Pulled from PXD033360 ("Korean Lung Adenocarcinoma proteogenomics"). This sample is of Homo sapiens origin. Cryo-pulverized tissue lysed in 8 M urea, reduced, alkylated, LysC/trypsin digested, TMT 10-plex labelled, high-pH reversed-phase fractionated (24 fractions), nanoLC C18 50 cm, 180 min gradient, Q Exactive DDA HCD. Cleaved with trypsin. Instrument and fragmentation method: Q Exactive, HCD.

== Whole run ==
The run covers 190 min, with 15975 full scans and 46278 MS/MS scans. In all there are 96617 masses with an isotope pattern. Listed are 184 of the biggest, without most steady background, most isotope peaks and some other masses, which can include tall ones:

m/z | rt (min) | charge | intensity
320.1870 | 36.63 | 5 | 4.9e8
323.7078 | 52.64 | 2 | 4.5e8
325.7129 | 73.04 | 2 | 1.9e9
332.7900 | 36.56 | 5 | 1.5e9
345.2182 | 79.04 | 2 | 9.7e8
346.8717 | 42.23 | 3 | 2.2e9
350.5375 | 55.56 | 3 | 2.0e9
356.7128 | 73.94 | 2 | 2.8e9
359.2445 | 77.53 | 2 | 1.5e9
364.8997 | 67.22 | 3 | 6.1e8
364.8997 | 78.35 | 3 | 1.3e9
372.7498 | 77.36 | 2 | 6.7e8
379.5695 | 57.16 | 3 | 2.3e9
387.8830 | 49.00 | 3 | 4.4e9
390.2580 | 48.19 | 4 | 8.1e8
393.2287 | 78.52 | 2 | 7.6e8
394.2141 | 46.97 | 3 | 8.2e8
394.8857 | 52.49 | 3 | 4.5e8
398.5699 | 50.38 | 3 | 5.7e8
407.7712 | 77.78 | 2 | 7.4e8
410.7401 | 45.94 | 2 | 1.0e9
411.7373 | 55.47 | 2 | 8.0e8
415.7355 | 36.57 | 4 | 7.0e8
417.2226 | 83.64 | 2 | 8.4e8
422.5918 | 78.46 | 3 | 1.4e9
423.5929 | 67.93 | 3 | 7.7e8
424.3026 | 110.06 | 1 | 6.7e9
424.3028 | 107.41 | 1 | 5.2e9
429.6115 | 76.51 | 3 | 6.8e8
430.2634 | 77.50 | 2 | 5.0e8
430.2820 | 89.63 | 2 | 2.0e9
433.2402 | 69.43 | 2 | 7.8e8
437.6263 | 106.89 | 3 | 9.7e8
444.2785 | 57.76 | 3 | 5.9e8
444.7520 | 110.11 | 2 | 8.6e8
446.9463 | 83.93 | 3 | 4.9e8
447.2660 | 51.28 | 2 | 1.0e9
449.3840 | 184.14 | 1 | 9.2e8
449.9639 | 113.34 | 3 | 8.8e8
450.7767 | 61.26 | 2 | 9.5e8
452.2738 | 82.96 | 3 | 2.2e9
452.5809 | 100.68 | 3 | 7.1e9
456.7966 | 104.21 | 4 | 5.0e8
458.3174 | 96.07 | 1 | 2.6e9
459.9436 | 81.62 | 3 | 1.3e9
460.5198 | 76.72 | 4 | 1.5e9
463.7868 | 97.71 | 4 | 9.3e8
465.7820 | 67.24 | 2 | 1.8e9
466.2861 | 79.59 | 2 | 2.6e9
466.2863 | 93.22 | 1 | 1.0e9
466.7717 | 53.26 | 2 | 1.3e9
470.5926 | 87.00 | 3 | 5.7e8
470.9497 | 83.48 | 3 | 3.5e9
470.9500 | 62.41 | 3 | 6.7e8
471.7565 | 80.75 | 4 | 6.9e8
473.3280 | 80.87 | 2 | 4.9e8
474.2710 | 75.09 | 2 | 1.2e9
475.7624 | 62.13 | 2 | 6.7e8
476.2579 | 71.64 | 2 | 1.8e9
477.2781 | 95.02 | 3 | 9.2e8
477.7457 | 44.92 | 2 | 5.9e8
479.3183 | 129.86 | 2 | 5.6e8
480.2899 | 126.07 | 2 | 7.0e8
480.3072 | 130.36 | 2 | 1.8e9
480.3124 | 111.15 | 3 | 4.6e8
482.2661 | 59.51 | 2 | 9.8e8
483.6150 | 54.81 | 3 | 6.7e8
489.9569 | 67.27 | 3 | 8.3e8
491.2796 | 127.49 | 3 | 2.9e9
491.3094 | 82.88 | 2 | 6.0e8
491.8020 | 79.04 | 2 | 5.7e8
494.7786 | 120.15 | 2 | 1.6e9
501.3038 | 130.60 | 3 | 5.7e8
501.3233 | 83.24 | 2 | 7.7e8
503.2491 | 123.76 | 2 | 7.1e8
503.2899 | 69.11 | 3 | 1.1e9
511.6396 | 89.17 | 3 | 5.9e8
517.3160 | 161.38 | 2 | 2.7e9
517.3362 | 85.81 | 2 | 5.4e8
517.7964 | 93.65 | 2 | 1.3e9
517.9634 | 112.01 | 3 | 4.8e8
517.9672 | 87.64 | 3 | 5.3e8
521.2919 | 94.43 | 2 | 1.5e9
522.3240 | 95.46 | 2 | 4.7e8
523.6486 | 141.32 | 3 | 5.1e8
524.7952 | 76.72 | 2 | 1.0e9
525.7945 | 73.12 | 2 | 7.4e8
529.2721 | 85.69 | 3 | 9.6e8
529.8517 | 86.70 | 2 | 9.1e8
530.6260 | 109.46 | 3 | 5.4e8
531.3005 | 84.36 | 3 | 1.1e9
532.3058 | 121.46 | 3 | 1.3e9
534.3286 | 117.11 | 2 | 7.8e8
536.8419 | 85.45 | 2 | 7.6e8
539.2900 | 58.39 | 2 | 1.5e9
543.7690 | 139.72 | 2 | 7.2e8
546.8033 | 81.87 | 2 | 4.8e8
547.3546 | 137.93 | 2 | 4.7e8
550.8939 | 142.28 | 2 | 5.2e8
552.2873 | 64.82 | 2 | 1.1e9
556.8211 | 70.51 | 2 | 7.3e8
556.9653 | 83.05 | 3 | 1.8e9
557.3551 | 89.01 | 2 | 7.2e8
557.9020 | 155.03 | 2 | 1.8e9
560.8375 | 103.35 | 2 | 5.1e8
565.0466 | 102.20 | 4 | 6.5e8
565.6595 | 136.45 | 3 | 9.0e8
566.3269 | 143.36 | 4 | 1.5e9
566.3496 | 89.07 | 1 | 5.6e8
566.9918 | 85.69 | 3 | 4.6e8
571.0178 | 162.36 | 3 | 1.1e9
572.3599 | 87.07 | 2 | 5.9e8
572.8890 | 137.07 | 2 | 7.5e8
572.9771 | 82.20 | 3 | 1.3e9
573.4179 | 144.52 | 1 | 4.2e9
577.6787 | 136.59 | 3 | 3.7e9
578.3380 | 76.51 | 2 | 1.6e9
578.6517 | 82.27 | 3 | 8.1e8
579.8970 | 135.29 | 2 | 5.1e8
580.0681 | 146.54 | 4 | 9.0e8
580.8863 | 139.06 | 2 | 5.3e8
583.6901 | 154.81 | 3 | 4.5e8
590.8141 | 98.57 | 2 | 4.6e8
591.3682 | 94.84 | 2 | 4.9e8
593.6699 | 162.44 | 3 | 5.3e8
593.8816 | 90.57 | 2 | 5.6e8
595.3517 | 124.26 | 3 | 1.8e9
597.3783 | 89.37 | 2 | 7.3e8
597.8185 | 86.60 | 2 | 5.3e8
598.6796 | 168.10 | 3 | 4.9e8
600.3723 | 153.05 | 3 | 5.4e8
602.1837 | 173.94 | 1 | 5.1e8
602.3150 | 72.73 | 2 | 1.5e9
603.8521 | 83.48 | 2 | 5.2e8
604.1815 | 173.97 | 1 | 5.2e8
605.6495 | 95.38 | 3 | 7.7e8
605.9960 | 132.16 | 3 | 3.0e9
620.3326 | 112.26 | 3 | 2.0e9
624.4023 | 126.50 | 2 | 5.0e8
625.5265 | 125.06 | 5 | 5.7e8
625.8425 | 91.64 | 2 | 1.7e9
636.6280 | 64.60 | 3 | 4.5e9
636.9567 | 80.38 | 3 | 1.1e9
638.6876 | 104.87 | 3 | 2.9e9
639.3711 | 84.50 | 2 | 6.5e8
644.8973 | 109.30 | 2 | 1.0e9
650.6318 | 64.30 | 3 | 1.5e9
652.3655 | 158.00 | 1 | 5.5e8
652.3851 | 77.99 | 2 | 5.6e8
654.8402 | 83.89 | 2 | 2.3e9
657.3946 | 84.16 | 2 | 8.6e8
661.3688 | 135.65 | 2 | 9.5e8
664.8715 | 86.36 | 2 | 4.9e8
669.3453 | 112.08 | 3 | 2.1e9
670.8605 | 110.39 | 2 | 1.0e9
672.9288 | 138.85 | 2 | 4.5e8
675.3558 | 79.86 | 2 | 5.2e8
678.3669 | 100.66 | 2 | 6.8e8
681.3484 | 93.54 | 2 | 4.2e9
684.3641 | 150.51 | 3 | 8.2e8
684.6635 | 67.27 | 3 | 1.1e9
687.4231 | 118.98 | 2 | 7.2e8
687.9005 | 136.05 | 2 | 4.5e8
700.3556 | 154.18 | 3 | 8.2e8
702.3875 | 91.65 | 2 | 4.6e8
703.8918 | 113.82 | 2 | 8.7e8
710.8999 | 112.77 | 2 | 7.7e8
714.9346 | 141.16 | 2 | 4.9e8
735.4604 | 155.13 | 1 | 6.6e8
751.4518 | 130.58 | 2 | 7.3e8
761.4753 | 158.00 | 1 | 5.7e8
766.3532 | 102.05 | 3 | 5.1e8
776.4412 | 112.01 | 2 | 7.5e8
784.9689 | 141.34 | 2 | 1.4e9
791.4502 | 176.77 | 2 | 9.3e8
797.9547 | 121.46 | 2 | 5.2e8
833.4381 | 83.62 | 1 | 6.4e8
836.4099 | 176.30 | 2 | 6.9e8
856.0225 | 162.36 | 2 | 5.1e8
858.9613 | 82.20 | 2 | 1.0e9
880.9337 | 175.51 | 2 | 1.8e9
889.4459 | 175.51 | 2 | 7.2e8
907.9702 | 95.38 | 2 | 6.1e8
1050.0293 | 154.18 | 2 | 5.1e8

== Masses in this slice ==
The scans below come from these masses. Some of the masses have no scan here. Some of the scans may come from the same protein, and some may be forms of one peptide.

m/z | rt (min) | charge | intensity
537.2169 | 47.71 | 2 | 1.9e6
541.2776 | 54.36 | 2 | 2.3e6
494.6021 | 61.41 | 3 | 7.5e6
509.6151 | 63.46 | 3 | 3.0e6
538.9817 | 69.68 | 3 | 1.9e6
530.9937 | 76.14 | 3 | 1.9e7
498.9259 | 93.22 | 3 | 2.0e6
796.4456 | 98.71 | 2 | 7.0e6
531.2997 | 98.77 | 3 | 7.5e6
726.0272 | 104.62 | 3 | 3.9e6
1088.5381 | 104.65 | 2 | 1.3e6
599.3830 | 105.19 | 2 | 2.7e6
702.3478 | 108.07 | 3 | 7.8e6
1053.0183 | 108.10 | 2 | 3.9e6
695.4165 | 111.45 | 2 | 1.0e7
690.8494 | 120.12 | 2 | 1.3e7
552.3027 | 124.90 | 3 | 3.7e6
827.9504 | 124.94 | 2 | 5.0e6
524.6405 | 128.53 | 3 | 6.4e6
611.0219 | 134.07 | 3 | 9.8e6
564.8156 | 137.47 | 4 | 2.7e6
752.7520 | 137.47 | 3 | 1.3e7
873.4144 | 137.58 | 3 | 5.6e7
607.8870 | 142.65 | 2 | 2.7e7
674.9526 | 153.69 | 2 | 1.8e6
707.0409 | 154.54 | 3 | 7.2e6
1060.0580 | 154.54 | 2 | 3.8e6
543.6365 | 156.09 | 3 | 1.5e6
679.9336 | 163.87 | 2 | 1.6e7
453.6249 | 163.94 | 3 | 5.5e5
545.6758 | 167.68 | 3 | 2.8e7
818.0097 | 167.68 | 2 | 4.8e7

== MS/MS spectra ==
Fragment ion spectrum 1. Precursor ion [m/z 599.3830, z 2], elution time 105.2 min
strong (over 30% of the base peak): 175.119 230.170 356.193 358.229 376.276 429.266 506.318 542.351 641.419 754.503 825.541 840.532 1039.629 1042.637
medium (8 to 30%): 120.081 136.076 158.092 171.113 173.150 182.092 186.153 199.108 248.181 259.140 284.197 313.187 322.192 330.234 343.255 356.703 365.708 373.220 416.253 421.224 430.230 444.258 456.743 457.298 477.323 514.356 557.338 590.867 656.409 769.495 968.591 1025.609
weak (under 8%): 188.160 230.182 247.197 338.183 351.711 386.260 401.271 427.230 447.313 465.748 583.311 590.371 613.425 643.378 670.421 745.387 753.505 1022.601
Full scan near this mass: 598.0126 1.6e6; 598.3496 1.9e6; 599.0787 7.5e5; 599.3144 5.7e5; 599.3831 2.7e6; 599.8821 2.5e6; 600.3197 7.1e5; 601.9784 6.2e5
Best match: [+229.1629]-QALVLAPTR
Probability: 90%
Source protein: Eukaryotic initiation factor 4A-I (EIF4A1, P60842) (or a close relative)
Ions assigned:
- y(1)-17, 158.092
- int(PT-28), 171.113
- y(1), 175.119
- int(PT), 199.108
- tag ion, 230.170
- y(2)-17, 259.140
- int(ALV), 284.197
- a(1), 330.234
- y(3)-17, 356.193
- b(1), 358.229
- y(3), 373.220
- a(2), 401.271
- y(4)-17, 427.230
- b(2), 429.266
- y(4), 444.258
- a(3), 514.356
- b(3), 542.351
- y(5), 557.338
- p-18^2, 590.371
- p-17^2, 590.867
- a(4), 613.425
- b(4), 641.419
- y(6), 656.409
- b(5), 754.503
- y(7), 769.495
- b(6), 825.541
- y(8), 840.532

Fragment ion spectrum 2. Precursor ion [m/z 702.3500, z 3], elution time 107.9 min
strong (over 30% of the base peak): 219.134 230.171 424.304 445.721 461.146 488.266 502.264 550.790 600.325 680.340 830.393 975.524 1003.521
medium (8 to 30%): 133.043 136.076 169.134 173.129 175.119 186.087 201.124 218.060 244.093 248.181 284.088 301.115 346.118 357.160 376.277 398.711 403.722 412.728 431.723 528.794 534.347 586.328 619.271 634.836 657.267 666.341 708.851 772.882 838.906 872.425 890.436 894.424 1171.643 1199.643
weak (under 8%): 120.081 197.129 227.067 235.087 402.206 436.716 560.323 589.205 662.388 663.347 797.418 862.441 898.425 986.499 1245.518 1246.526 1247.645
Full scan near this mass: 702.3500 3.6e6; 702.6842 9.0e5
Best match: [+229.1629]-RQEC[+57.0215]SIPVC[+57.0215]GQDQVTV
Probability: 99%
Source protein: Prothrombin (F2, P00734)
Ions assigned:
- imm C(cam), 133.043
- int(PV-28), 169.134
- int(GQ), 186.087
- int(PV), 197.129
- y(2)-18, 201.124
- int(C[+57.0215]G), 218.060
- y(2), 219.134
- tag ion, 230.171
- int(QD), 244.093
- int(GQD), 301.115
- int(C[+57.0215]GQ), 346.118
- int(PVC[+57.0215]), 357.160
- b(4)^2, 402.206
- b(5)-18^2, 436.716
- b(5)^2, 445.721
- int(C[+57.0215]GQD), 461.146
- b(6)^2, 502.264
- b(7)^2, 550.790
- b(8)^2, 600.325
- int(PVC[+57.0215]GQD), 657.267
- b(9)^2, 680.340
- b(10)^2, 708.851
- b(11)^2, 772.882
- b(12)^2, 830.393
- a(5), 862.441
- b(5)-18, 872.425
- b(5), 890.436
- b(13)^2, 894.424
- a(6), 975.524
- b(6)-17, 986.499
- b(6), 1003.521
- a(8), 1171.643
- b(8), 1199.643

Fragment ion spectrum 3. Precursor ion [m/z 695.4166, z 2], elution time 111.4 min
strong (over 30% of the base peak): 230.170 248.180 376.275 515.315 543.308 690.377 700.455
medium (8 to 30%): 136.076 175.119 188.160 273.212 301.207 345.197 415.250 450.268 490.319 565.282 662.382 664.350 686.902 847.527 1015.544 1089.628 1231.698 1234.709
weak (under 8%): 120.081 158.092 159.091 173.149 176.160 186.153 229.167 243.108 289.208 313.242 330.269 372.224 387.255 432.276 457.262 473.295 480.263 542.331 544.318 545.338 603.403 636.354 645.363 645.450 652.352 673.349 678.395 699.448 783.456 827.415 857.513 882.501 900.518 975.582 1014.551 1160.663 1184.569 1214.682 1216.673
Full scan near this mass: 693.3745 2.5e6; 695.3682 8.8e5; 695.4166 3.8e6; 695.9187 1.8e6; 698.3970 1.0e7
Best match: [+229.1629]-ANQFPLNK[+229.1629]
Probability: 99%
Source protein: Phenylalanine--tRNA ligase beta subunit (FARSB, Q9NSD9)
Ions assigned:
- imm F, 120.081
- tag ion, 230.170
- int(NQ), 243.108
- a(1), 273.212
- b(1), 301.207
- y(1), 376.275
- a(2), 387.255
- b(2), 415.250
- y(2)-17, 473.295
- y(2), 490.319
- a(3), 515.315
- b(3), 543.308
- y(3), 603.403
- a(4), 662.382
- b(4)-17, 673.349
- p-17^2, 686.902
- b(4), 690.377
- y(4), 700.455
- y(5), 847.527
- b(6)-18, 882.501
- b(6), 900.518
- y(6), 975.582
- b(7), 1014.551
- y(7), 1089.628

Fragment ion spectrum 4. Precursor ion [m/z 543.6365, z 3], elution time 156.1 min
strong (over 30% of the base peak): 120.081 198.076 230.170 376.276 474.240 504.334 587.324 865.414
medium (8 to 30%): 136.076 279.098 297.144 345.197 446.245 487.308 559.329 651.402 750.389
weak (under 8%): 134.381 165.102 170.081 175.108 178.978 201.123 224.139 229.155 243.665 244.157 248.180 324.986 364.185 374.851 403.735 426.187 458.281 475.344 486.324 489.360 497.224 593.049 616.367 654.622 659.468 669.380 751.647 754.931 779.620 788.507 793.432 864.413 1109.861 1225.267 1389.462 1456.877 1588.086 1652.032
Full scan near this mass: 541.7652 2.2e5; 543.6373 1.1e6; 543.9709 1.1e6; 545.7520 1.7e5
Best match: [+229.1629]-DQ[+0.9840]IYDIFQK[+229.1629]
Probability: 99%
Source protein: Eukaryotic initiation factor 4A-I (EIF4A1, P60842)
Ions assigned:
- imm F, 120.081
- imm Y, 136.076
- tag ion, 230.170
- y(2)-17^2, 244.157
- int(YD), 279.098
- b(1), 345.197
- y(1), 376.276
- a(2), 446.245
- b(2), 474.240
- y(2)-18, 486.324
- y(2)-17, 487.308
- y(2), 504.334
- a(3), 559.329
- b(3), 587.324
- y(3), 651.402
- b(4), 750.389
- b(5), 865.414

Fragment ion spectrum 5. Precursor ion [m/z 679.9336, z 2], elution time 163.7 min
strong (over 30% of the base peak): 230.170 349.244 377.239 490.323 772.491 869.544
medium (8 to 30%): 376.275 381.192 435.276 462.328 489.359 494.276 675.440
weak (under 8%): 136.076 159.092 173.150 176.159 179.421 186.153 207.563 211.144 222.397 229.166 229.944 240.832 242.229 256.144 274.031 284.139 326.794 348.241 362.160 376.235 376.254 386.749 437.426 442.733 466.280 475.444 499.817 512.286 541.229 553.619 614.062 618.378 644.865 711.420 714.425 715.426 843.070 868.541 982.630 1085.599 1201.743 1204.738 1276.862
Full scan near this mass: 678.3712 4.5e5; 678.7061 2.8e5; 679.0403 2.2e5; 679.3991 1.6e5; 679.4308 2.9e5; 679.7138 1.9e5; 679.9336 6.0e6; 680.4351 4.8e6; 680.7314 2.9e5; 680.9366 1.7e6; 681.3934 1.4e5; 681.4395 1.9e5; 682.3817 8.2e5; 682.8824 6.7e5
Best match: [+229.1629]-FIPPWLK[+229.1629]
Probability: 99%
Source protein: Band 4.1-like protein 2 (EPB41L2, O43491)
Ions assigned:
- imm W, 159.092
- int(IP), 211.144
- tag ion, 230.170
- int(PW-28), 256.144
- int(PW), 284.139
- a(1), 349.244
- y(1), 376.275
- b(1), 377.239
- int(PPW), 381.192
- y(4)^2, 386.749
- y(5)^2, 435.276
- a(2), 462.328
- y(2), 489.359
- b(2), 490.323
- int(IPPW), 494.276
- y(3), 675.440
- y(4), 772.491
- y(5), 869.544
- y(6), 982.630

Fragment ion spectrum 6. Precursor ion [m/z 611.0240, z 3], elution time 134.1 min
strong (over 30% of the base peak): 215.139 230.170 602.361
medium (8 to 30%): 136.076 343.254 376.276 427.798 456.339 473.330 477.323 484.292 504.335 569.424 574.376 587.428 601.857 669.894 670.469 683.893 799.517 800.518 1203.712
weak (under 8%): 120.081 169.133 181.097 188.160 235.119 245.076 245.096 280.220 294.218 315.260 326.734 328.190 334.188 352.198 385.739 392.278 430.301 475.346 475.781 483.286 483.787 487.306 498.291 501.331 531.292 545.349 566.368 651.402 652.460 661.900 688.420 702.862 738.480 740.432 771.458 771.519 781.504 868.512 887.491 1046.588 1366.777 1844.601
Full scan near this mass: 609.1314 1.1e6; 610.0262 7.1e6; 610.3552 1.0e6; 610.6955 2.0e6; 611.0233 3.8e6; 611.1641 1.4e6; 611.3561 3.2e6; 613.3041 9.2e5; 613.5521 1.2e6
Best match: [+229.1629]-K[+229.1629]PVAFSDYIHPV
Probability: 99%
Source protein: Prothrombin (F2, P00734)
Ions assigned:
- imm F, 120.081
- imm Y, 136.076
- y(2), 215.139
- tag ion, 230.170
- int(HP), 235.119
- b(1)^2, 294.218
- y(3)-18, 334.188
- y(3), 352.198
- b(3)^2, 392.278
- b(4)^2, 427.798
- b(5)^2, 501.331
- b(1), 587.428
- b(7)^2, 602.361
- b(8)^2, 683.893
- b(9)^2, 740.432
- b(7), 1203.712
- b(8), 1366.777

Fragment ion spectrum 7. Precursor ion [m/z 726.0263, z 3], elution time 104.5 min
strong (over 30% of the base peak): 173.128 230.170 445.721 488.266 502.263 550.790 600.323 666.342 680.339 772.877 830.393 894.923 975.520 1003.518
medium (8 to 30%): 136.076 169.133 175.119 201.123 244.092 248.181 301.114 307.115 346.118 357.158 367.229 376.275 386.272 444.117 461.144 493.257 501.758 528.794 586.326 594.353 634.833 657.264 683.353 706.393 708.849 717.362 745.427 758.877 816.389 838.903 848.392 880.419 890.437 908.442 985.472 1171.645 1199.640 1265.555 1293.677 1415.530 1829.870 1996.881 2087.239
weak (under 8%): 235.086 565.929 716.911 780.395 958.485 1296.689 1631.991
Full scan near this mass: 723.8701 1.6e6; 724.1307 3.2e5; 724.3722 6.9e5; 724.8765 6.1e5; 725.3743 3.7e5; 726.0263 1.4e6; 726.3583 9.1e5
Against scan 2, this peptide measures about 71.03 Da heavier. Shared peaks include scan 2's b(6)^2, b(7)^2, b(8), b(8)^2, b(9)^2, b(10)^2, b(11)^2 and b(12)^2.
Best match: [+229.1629]-RQEC[+57.0215]SIPVC[+57.0215]GQDQVTVA
Probability: 99%
Source protein: Prothrombin (F2, P00734)
Ions assigned:
- int(SI-28), 173.128
- int(SI), 201.123
- tag ion, 230.170
- int(QD), 244.092
- int(GQD), 301.114
- int(C[+57.0215]GQ), 346.118
- int(PVC[+57.0215]), 357.158
- b(1), 386.272
- b(5)^2, 445.721
- int(C[+57.0215]GQD), 461.144
- b(6)-18^2, 493.257
- b(6)^2, 502.263
- b(7)^2, 550.790
- b(8)^2, 600.323
- int(PVC[+57.0215]GQD), 657.264
- b(9)^2, 680.339
- b(10)^2, 708.849
- b(11)^2, 772.877
- b(12)^2, 830.393
- b(5), 890.437
- a(6), 975.520
- b(15)-18^2, 985.472
- b(6), 1003.518
- a(8), 1171.645
- b(8), 1199.640

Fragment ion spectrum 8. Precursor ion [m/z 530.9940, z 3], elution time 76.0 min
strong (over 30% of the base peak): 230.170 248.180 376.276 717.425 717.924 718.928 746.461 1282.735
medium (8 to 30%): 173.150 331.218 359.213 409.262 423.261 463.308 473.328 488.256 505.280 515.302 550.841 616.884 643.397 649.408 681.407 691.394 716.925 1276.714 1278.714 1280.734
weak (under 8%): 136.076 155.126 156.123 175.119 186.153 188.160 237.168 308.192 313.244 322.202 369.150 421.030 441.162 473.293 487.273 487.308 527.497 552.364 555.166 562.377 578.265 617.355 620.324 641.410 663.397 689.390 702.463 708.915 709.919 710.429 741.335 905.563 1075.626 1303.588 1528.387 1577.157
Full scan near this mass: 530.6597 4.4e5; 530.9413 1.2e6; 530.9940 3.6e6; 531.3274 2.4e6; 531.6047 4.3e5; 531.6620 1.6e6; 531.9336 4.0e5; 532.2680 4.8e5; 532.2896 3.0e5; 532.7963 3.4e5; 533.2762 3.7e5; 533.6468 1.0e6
Best match: [+229.1629]-EEK[+229.1629]PSVSK[+229.1629]
Probability: 99%
Source protein: Band 4.1-like protein 2 (EPB41L2, O43491)
Ions assigned:
- tag ion, 230.170
- a(1), 331.218
- b(1), 359.213
- y(1), 376.276
- b(3)^2, 423.261
- y(2), 463.308
- b(2), 488.256
- b(5)^2, 515.302
- y(6)^2, 552.364
- y(3), 562.377
- y(7)^2, 616.884
- y(4), 649.408
- y(5), 746.461

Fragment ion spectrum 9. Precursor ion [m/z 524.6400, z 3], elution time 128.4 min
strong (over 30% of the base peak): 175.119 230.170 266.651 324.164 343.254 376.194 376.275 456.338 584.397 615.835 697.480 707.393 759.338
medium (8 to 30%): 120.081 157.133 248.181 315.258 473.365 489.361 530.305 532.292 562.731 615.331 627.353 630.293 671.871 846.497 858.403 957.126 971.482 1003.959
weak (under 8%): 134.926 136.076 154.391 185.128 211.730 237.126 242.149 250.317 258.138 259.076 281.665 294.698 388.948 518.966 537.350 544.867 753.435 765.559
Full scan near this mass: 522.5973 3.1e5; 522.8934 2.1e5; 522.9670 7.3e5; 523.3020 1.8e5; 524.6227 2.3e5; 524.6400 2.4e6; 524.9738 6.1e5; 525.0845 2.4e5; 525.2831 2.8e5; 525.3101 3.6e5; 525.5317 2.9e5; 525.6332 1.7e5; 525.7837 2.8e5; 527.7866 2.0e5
Best match: [+229.1629]-LLQLVEDRGSGR
Probability: 99%
Source protein: Probable ATP-dependent RNA helicase DDX5 (DDX5, P17844)
Ions assigned:
- y(1), 175.119
- tag ion, 230.170
- int(LQ), 242.149
- y(5)-17^2, 258.138
- y(5)^2, 266.651
- a(1), 315.258
- y(6)^2, 324.164
- b(1), 343.254
- y(4), 376.194
- b(2), 456.338
- p-17^3, 518.966
- y(5), 532.292
- b(3), 584.397
- y(11)^2, 615.331
- y(11)^2 iso1, 615.835
- y(6)-17, 630.293
- b(4), 697.480
- y(7)-17, 759.338
- y(8)-17, 858.403
- y(9)-17, 971.482

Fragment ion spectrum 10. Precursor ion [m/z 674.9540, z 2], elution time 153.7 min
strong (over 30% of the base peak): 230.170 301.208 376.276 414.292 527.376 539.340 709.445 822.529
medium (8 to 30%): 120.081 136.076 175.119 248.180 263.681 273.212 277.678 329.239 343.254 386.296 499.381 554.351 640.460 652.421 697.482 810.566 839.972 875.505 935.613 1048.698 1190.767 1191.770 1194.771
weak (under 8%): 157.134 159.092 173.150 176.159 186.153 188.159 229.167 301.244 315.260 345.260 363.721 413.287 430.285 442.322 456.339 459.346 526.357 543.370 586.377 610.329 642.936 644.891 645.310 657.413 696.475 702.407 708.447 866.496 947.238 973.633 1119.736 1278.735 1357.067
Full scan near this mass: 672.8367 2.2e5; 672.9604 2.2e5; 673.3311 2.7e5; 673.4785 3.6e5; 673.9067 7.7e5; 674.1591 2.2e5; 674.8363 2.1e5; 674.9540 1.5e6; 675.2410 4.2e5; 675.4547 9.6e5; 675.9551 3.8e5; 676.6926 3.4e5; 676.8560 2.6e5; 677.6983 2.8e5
Best match: [+229.1629]-ALILGIYK[+229.1629]
Probability: 99%
Source protein: RAS guanyl-releasing protein 2 (RASGRP2, Q7LDG7)
Ions assigned:
- imm Y, 136.076
- tag ion, 230.170
- a(1), 273.212
- b(1), 301.208
- y(1), 376.276
- a(2), 386.296
- b(2), 414.292
- a(3), 499.381
- b(3), 527.376
- y(2), 539.340
- b(4), 640.460
- y(3), 652.421
- b(5), 697.482
- y(4), 709.445
- b(6), 810.566
- y(5), 822.529
- y(6), 935.613
- b(7), 973.633
- y(7), 1048.698

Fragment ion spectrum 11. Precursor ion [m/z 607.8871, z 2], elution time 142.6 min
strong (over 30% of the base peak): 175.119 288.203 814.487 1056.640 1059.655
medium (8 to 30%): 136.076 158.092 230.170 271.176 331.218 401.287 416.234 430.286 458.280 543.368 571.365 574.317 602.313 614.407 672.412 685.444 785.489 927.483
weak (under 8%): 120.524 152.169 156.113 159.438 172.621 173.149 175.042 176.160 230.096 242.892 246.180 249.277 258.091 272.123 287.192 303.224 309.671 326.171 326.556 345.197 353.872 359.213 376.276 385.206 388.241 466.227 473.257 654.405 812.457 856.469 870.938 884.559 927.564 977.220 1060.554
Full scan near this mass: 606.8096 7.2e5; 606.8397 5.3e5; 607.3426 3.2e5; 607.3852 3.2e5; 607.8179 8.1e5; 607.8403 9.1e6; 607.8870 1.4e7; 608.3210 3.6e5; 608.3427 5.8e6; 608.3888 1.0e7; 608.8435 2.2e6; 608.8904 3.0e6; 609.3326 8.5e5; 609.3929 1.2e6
Best match: [+229.1629]-TVLAAELLR
Probability: 99%
Source protein: T-complex protein 1 subunit beta (CCT2, P78371)
Ions assigned:
- y(1)-17, 158.092
- y(1), 175.119
- tag ion, 230.170
- y(2)-17, 271.176
- int(AAE), 272.123
- y(2), 288.203
- a(1), 303.224
- b(1), 331.218
- int(LAAE), 385.206
- y(3), 401.287
- b(2), 430.286
- b(3), 543.368
- b(4), 614.407
- b(5), 685.444
- y(7), 785.489
- b(6), 814.487
- y(8), 884.559
- b(7), 927.564

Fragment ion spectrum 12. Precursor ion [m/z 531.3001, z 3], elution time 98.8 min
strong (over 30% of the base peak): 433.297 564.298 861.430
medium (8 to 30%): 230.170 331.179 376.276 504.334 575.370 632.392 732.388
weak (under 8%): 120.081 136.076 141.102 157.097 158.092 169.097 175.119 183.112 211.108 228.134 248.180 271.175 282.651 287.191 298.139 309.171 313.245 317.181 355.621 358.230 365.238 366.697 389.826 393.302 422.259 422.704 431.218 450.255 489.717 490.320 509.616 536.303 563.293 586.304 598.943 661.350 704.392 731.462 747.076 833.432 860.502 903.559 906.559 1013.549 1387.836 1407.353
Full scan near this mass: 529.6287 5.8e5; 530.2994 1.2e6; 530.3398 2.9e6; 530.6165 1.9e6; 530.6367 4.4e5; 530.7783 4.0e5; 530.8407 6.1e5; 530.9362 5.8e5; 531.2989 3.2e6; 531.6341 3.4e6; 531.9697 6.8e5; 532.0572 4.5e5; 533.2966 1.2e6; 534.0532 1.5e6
Best match: [+229.1629]-GYNPAEVGAAGK[+229.1629]
Probability: 99%
Source protein: Translation initiation factor eIF2B subunit epsilon (EIF2B5, Q13144)
Ions assigned:
- imm Y, 136.076
- int(PA-28), 141.102
- int(VG), 157.097
- int(PA), 169.097
- int(VGA), 228.134
- tag ion, 230.170
- b(1), 287.191
- int(PAE), 298.139
- y(1), 376.276
- a(2), 422.259
- y(2), 433.297
- b(2), 450.255
- y(3), 504.334
- a(3), 536.303
- b(3), 564.298
- y(4), 575.370
- y(5), 632.392
- b(4), 661.350
- a(5), 704.392
- y(6), 731.462
- b(5), 732.388
- a(6), 833.432
- y(7), 860.502
- b(6), 861.430

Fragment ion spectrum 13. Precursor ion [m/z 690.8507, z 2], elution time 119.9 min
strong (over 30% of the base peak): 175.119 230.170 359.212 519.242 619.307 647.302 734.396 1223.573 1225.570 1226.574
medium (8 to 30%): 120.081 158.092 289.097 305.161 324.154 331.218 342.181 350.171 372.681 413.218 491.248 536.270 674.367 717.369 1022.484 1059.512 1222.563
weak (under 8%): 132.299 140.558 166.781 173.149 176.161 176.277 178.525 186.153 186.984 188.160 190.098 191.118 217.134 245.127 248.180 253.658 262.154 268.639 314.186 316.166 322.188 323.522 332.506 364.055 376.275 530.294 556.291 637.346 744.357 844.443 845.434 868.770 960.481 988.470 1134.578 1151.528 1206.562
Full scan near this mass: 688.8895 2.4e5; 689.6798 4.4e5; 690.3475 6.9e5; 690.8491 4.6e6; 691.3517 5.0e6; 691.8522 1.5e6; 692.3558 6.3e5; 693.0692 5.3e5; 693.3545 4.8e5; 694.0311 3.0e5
Best match: [+229.1629]-EC[+57.0215]QPPFAFR
Probability: 99%
Source protein: Integrin beta-2 (ITGB2, P05107)
Ions assigned:
- imm F, 120.081
- y(1)-17, 158.092
- y(1), 175.119
- int(PF-28), 217.134
- tag ion, 230.170
- int(PF), 245.127
- int(C[+57.0215]Q), 289.097
- y(2)-17, 305.161
- int(PFA), 316.166
- y(2), 322.188
- a(1), 331.218
- int(PPF), 342.181
- b(1), 359.212
- int(PPFA), 413.218
- a(2), 491.248
- b(2), 519.242
- a(3), 619.307
- y(5), 637.346
- b(3), 647.302
- y(6)-17, 717.369
- y(6), 734.396
- b(4), 744.357
- y(7)-17, 845.434
- a(6), 960.481
- b(6), 988.470
- y(8), 1022.484
- b(7), 1059.512

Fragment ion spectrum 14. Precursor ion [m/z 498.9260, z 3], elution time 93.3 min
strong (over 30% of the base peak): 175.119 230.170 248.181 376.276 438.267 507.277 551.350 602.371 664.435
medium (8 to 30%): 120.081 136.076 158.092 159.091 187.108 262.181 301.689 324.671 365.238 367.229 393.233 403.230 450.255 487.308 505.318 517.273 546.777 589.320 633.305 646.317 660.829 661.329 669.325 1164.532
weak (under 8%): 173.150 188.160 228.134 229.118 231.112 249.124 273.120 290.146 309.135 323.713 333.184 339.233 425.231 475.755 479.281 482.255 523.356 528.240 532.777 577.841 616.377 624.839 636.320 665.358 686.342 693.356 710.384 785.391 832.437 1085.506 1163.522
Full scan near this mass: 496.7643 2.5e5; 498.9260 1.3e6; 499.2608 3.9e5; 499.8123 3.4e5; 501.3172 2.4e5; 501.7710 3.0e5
Best match: [+229.1629]-YNWRENLDR
Probability: 99%
Source protein: Prothrombin (F2, P00734)
Ions assigned:
- imm Y, 136.076
- y(1)-17, 158.092
- imm W, 159.091
- y(1), 175.119
- tag ion, 230.170
- y(2)-17, 273.120
- y(2), 290.146
- a(1), 365.238
- b(1), 393.233
- y(3), 403.230
- b(4)^2, 425.231
- a(2), 479.281
- b(2), 507.277
- y(4), 517.273
- b(6)^2, 546.777
- y(5), 646.317
- b(8)^2, 660.829
- b(8)^2 iso1, 661.329
- a(3), 665.358
- b(3), 693.356
- y(6)-17, 785.391
- b(4)-17, 832.437
- y(8)-17, 1085.506

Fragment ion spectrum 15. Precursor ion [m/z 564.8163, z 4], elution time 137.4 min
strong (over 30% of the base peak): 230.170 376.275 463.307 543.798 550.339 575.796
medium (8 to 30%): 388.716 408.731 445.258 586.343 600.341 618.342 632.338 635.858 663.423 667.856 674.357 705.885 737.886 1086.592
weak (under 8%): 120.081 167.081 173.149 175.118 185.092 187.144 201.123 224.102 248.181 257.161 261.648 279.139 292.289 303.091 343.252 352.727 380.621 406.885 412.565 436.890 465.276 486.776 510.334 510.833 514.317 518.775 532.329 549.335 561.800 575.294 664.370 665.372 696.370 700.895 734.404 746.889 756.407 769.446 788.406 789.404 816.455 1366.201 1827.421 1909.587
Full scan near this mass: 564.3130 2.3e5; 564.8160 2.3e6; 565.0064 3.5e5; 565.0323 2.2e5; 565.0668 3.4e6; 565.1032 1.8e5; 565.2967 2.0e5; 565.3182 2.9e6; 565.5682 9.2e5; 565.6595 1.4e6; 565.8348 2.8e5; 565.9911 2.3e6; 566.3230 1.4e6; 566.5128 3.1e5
Best match: [+229.1629]-FRQDLM[+15.9949]NIAGTTLSSK[+229.1629]
Probability: 99%
Source protein: T-complex protein 1 subunit beta (CCT2, P78371)
Ions assigned:
- imm F, 120.081
- int(LS), 201.123
- tag ion, 230.170
- y(1), 376.275
- b(4)^2, 388.716
- b(5)^2, 445.258
- y(2), 463.307
- b(6)^2, 518.775
- y(3)-18, 532.329
- y(3), 550.339
- b(7)^2, 575.796
- b(8)^2, 632.338
- y(4), 663.423
- b(9)^2, 667.856
- b(10)^2, 696.370
- b(11)-18^2, 737.886
- b(11)^2, 746.889
- b(12)-18^2, 788.406
- b(7)-64, 1086.592

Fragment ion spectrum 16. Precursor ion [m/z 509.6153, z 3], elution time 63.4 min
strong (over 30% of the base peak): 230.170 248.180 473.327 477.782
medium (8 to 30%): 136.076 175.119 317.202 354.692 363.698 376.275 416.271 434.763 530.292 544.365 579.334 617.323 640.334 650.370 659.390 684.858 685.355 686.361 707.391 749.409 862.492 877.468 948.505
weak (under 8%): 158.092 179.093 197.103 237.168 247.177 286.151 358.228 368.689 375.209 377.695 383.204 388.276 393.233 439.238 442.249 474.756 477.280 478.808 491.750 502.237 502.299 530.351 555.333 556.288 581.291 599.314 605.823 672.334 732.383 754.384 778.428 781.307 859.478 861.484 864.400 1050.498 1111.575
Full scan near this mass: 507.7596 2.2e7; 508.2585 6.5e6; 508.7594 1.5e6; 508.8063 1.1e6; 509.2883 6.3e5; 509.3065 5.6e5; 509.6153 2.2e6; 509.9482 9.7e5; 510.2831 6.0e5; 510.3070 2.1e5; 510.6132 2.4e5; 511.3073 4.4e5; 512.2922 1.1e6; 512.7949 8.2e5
Best match: [+229.1629]-YWLGAYQLQR
Probability: 90%
Source protein: Relaxin-3 receptor 2 (RXFP4, Q8TDU9)
Ions assigned:
- imm Y, 136.076
- y(1)-17, 158.092
- y(1), 175.119
- tag ion, 230.170
- y(2)-17, 286.151
- b(1), 393.233
- y(5), 707.391
- b(4), 749.409
- y(6), 778.428
- b(7), 1111.575

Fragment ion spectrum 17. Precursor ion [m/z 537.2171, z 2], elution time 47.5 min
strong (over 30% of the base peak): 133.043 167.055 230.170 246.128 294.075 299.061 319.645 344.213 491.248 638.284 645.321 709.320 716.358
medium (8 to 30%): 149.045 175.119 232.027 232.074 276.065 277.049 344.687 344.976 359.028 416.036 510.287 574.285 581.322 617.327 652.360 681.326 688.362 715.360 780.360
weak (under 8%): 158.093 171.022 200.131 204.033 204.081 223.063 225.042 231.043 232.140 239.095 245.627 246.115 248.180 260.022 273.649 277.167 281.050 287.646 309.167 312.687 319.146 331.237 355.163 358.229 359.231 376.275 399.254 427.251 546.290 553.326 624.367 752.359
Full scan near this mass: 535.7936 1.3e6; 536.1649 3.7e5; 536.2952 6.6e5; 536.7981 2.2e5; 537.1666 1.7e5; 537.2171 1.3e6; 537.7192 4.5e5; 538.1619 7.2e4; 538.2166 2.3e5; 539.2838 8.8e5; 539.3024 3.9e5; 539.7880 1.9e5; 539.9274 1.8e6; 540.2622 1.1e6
Best match: unassigned

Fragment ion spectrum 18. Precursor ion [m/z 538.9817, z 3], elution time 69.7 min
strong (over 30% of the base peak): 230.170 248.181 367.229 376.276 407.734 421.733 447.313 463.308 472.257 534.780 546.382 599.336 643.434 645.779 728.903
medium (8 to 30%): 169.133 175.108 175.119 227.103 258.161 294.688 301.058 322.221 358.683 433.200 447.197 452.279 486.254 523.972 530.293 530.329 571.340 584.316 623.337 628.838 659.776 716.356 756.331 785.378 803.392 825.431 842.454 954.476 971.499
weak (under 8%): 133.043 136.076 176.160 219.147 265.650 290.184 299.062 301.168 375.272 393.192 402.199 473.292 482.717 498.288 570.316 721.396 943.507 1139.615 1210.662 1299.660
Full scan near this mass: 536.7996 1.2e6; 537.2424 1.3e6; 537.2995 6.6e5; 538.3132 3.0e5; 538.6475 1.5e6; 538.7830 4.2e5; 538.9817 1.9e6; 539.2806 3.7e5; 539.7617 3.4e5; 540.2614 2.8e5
Best match: [+229.1629]-ERTPEEPVAK[+229.1629] as its M+1 isotope
Probability: 99%
Source protein: Zinc finger protein 512B (ZNF512B, Q96KM6)
Ions assigned:
- tag ion, 230.170
- b(2)^2, 258.161
- y(4)^2, 322.221
- y(1), 376.276
- b(5)^2, 421.733
- y(2), 447.313
- b(6)^2, 486.254
- b(2)-17, 498.288
- b(7)^2, 534.780
- y(3), 546.382
- b(8)^2, 584.316
- b(3)-17, 599.336
- y(4), 643.434
- b(5)-17, 825.431
- b(5), 842.454
- a(6), 943.507
- b(6)-17, 954.476
- b(6), 971.499

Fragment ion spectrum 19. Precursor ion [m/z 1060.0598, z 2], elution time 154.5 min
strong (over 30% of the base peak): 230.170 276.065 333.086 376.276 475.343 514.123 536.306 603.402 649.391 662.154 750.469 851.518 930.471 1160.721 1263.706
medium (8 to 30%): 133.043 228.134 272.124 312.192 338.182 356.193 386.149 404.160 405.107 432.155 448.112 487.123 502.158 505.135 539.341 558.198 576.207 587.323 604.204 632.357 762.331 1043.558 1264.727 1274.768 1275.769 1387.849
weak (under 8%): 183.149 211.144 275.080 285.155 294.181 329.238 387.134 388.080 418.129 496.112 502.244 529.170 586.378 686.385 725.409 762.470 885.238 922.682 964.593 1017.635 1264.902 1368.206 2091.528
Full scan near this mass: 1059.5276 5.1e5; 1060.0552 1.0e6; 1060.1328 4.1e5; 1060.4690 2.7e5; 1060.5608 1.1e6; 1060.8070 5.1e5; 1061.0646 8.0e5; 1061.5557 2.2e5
Best match: GDC[+57.0215]DGVQINVPITFQVK[+229.1629]
Probability: 99%
Source protein: Integrin beta-2 (ITGB2, P05107)
Ions assigned:
- imm C(cam), 133.043
- int(PI-28), 183.149
- int(PI), 211.144
- int(VQ), 228.134
- tag ion, 230.170
- int(DGV), 272.124
- int(DC[+57.0215]), 276.065
- int(GVQ), 285.155
- int(PIT-18), 294.181
- int(PIT), 312.192
- b(3), 333.086
- int(QIN), 356.193
- y(1), 376.276
- int(C[+57.0215]DGV), 432.155
- b(4), 448.112
- y(2), 475.343
- b(5)-18, 487.123
- b(5), 505.135
- a(6), 576.207
- y(3)-17, 586.378
- y(3), 603.402
- b(6), 604.204
- int(PITFQV), 686.385
- y(4), 750.469
- y(5), 851.518
- y(6), 964.593
- y(8), 1160.721
- y(9), 1274.768
- y(9) iso1, 1275.769
- y(10), 1387.849

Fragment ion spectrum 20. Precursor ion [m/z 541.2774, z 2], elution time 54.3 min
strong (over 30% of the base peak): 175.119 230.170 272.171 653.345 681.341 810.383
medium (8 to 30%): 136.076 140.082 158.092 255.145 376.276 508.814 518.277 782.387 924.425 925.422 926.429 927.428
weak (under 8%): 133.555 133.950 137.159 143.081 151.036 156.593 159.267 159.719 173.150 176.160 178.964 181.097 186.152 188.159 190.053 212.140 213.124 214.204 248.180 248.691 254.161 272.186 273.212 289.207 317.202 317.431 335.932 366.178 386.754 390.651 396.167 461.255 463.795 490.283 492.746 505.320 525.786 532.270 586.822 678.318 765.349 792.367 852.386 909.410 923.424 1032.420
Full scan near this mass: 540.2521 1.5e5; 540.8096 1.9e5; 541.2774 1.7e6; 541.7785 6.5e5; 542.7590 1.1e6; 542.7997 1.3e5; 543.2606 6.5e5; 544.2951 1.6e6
Best match: [+229.1629]-SSGGYEPR
Probability: 99%
Source protein: RNA-binding protein FUS (FUS, P35637)
Ions assigned:
- imm Y, 136.076
- y(1)-17, 158.092
- y(1), 175.119
- tag ion, 230.170
- y(2)-18, 254.161
- y(2)-17, 255.145
- y(2), 272.171
- a(1), 289.207
- b(1), 317.202
- b(3), 461.255
- a(4), 490.283
- b(4), 518.277
- p-18^2, 532.270
- a(5), 653.345
- y(6), 678.318
- b(5), 681.341
- y(7), 765.349
- a(6), 782.387
- b(6)-18, 792.367
- b(6), 810.383

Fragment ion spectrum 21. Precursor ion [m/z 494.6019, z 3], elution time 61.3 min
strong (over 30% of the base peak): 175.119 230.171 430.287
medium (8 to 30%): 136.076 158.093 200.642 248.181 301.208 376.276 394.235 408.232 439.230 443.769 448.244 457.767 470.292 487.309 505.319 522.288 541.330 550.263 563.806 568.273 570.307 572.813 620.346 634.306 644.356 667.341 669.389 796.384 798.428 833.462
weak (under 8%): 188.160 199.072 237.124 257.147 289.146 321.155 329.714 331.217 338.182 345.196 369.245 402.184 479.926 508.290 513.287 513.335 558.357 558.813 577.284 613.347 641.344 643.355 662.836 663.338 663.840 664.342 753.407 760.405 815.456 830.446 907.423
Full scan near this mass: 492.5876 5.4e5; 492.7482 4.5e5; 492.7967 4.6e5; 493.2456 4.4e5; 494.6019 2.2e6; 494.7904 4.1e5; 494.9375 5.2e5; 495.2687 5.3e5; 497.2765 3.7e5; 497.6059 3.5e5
Best match: [+229.1629]-RTAQEVETYR
Probability: 99%
Source protein: Probable ATP-dependent RNA helicase DDX5 (DDX5, P17844)
Ions assigned:
- imm Y, 136.076
- y(1)-17, 158.093
- y(1), 175.119
- tag ion, 230.171
- y(2)-17, 321.155
- y(2), 338.182
- b(5)^2, 408.232
- y(3), 439.230
- b(6)^2, 457.767
- b(2)-17, 470.292
- b(7)-18^2, 513.287
- b(7)^2, 522.288
- b(3)-17, 541.330
- y(4)-18, 550.263
- b(3), 558.357
- b(8)-18^2, 563.806
- y(4), 568.273
- b(8)^2, 572.813
- y(5), 667.341
- b(4)-17, 669.389
- y(6), 796.384
- b(5)-17, 798.428
- b(5), 815.456
- y(7)-17, 907.423

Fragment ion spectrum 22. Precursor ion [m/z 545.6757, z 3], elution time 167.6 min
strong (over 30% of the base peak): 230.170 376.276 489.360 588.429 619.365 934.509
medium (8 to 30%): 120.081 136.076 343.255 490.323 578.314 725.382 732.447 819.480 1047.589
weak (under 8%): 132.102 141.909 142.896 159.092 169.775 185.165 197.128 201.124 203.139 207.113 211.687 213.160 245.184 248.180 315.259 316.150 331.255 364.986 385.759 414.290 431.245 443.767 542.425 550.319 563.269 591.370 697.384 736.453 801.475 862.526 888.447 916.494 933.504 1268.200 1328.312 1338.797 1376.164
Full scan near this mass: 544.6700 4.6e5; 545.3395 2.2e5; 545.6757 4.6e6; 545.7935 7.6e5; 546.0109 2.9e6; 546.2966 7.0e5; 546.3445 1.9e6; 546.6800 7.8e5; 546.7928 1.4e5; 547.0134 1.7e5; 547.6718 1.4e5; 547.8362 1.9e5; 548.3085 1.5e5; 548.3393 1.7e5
Best match: [+229.1629]-LFEISDIVIK[+229.1629]
Probability: 99%
Source protein: Phenylalanine--tRNA ligase beta subunit (FARSB, Q9NSD9)
Ions assigned:
- imm F, 120.081
- int(IV-28), 185.165
- int(IS), 201.124
- int(IV), 213.160
- tag ion, 230.170
- y(2)^2, 245.184
- a(1), 315.259
- int(ISD), 316.150
- b(1), 343.255
- y(1), 376.276
- y(2), 489.360
- b(2), 490.323
- y(3), 588.429
- a(3), 591.370
- b(3), 619.365
- b(4), 732.447
- b(5)-18, 801.475
- b(5), 819.480
- b(6)-18, 916.494
- b(6), 934.509
- b(7), 1047.589

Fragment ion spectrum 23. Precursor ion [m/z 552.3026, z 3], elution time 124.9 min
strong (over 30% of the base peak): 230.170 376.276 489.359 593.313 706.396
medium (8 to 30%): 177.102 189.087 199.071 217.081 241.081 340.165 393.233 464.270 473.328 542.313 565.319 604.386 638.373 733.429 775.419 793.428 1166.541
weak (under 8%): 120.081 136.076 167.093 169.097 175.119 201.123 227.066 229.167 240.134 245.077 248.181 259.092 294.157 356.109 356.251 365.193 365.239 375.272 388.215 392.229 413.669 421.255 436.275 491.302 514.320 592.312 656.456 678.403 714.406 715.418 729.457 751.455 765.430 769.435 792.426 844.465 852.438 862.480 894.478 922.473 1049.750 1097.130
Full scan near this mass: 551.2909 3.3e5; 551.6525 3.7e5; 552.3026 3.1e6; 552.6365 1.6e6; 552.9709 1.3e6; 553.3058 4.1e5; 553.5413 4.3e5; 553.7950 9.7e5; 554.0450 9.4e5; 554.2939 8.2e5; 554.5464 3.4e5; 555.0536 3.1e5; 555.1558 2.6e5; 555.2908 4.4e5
Best match: [+229.1629]-YAELSEEDLK[+229.1629]
Probability: 99%
Source protein: NAD kinase 2, mitochondrial (NADK2, Q4G0N4)
Ions assigned:
- imm Y, 136.076
- int(SE-28), 189.087
- int(SE-18), 199.071
- int(LS), 201.123
- int(SE), 217.081
- int(ED-18), 227.066
- tag ion, 230.170
- int(EE-18), 241.081
- int(ED), 245.077
- int(EE), 259.092
- a(1), 365.239
- y(1), 376.276
- b(1), 393.233
- a(2), 436.275
- b(2), 464.270
- y(2), 489.359
- a(3), 565.319
- b(3), 593.313
- y(3), 604.386
- a(4), 678.403
- b(4), 706.396
- y(4)-18, 715.418
- y(4), 733.429
- a(5), 765.430
- b(5)-18, 775.419
- b(5), 793.428
- y(5)-18, 844.465
- a(6), 894.478
- b(6), 922.473
- b(8), 1166.541

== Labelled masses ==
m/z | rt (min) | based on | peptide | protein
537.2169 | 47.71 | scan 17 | unlabelled | -
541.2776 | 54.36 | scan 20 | [+229.1629]-SSGGYEPR | FUS
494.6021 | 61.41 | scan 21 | [+229.1629]-RTAQEVETYR | DDX5
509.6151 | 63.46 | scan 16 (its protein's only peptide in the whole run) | [+229.1629]-YWLGAYQLQR | RXFP4 (rests on one peptide)
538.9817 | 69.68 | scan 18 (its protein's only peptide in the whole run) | [+229.1629]-ERTPEEPVAK[+229.1629] as its M+1 isotope | ZNF512B (rests on one peptide)
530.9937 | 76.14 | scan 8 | [+229.1629]-EEK[+229.1629]PSVSK[+229.1629] | EPB41L2
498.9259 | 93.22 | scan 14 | [+229.1629]-YNWRENLDR | F2
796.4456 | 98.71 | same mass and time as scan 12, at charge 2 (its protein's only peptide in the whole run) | [+229.1629]-GYNPAEVGAAGK[+229.1629] | EIF2B5 (rests on one peptide)
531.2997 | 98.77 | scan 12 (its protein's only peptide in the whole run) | [+229.1629]-GYNPAEVGAAGK[+229.1629] | EIF2B5 (rests on one peptide)
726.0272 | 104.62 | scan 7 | [+229.1629]-RQEC[+57.0215]SIPVC[+57.0215]GQDQVTVA | F2
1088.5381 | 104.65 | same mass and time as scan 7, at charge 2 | [+229.1629]-RQEC[+57.0215]SIPVC[+57.0215]GQDQVTVA | F2
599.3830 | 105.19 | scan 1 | [+229.1629]-QALVLAPTR | EIF4A1 (or a close relative)
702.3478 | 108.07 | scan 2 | [+229.1629]-RQEC[+57.0215]SIPVC[+57.0215]GQDQVTV | F2
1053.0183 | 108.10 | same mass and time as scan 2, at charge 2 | [+229.1629]-RQEC[+57.0215]SIPVC[+57.0215]GQDQVTV | F2
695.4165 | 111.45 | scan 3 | [+229.1629]-ANQFPLNK[+229.1629] | FARSB
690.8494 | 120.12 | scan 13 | [+229.1629]-EC[+57.0215]QPPFAFR | ITGB2
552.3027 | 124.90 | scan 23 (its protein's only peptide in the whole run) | [+229.1629]-YAELSEEDLK[+229.1629] | NADK2 (rests on one peptide)
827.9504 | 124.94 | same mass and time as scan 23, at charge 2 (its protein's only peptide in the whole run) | [+229.1629]-YAELSEEDLK[+229.1629] | NADK2 (rests on one peptide)
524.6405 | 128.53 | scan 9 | [+229.1629]-LLQLVEDRGSGR | DDX5
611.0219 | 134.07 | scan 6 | [+229.1629]-K[+229.1629]PVAFSDYIHPV | F2
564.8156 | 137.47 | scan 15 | [+229.1629]-FRQDLM[+15.9949]NIAGTTLSSK[+229.1629] | CCT2
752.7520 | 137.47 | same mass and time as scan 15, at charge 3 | [+229.1629]-FRQDLM[+15.9949]NIAGTTLSSK[+229.1629] | CCT2
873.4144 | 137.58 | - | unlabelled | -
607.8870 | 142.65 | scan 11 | [+229.1629]-TVLAAELLR | CCT2
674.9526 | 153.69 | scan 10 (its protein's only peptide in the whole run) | [+229.1629]-ALILGIYK[+229.1629] | RASGRP2 (rests on one peptide)
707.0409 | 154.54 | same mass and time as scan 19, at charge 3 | GDC[+57.0215]DGVQINVPITFQVK[+229.1629] | ITGB2
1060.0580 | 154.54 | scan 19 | GDC[+57.0215]DGVQINVPITFQVK[+229.1629] | ITGB2
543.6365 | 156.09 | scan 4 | [+229.1629]-DQ[+0.9840]IYDIFQK[+229.1629] | EIF4A1
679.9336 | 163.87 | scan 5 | [+229.1629]-FIPPWLK[+229.1629] | EPB41L2
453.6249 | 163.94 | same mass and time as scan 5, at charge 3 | [+229.1629]-FIPPWLK[+229.1629] | EPB41L2
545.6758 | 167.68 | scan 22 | [+229.1629]-LFEISDIVIK[+229.1629] | FARSB
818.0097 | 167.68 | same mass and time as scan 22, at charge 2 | [+229.1629]-LFEISDIVIK[+229.1629] | FARSB

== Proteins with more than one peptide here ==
- Scans 1 and 4: 2 peptides of Eukaryotic initiation factor 4A-I (EIF4A1, P60842). These scans cover residues 102-110 and 194-202 of its 406 residues. 1 of the peptides could also come from a close relative.
- Scans 2, 6, 7 and 14: 4 peptides of Prothrombin (F2, P00734). These scans cover residues 178-194, 453-461 and 470-481 of its 622 residues.
- Scans 3 and 22: 2 peptides of Phenylalanine--tRNA ligase beta subunit (FARSB, Q9NSD9). These scans cover residues 388-395 and 474-483 of its 589 residues.
- Scans 5 and 8: 2 peptides of Band 4.1-like protein 2 (EPB41L2, O43491). These scans cover residues 77-83 and 145-152 of its 1005 residues.
- Scans 9 and 21: 2 peptides of Probable ATP-dependent RNA helicase DDX5 (DDX5, P17844). These scans cover residues 68-77 and 471-482 of its 614 residues.
- Scans 11 and 15: 2 peptides of T-complex protein 1 subunit beta (CCT2, P78371). These scans cover residues 103-111 and 155-170 of its 535 residues.
- Scans 13 and 19: 2 peptides of Integrin beta-2 (ITGB2, P05107). These scans cover residues 197-205 and 398-414 of its 769 residues.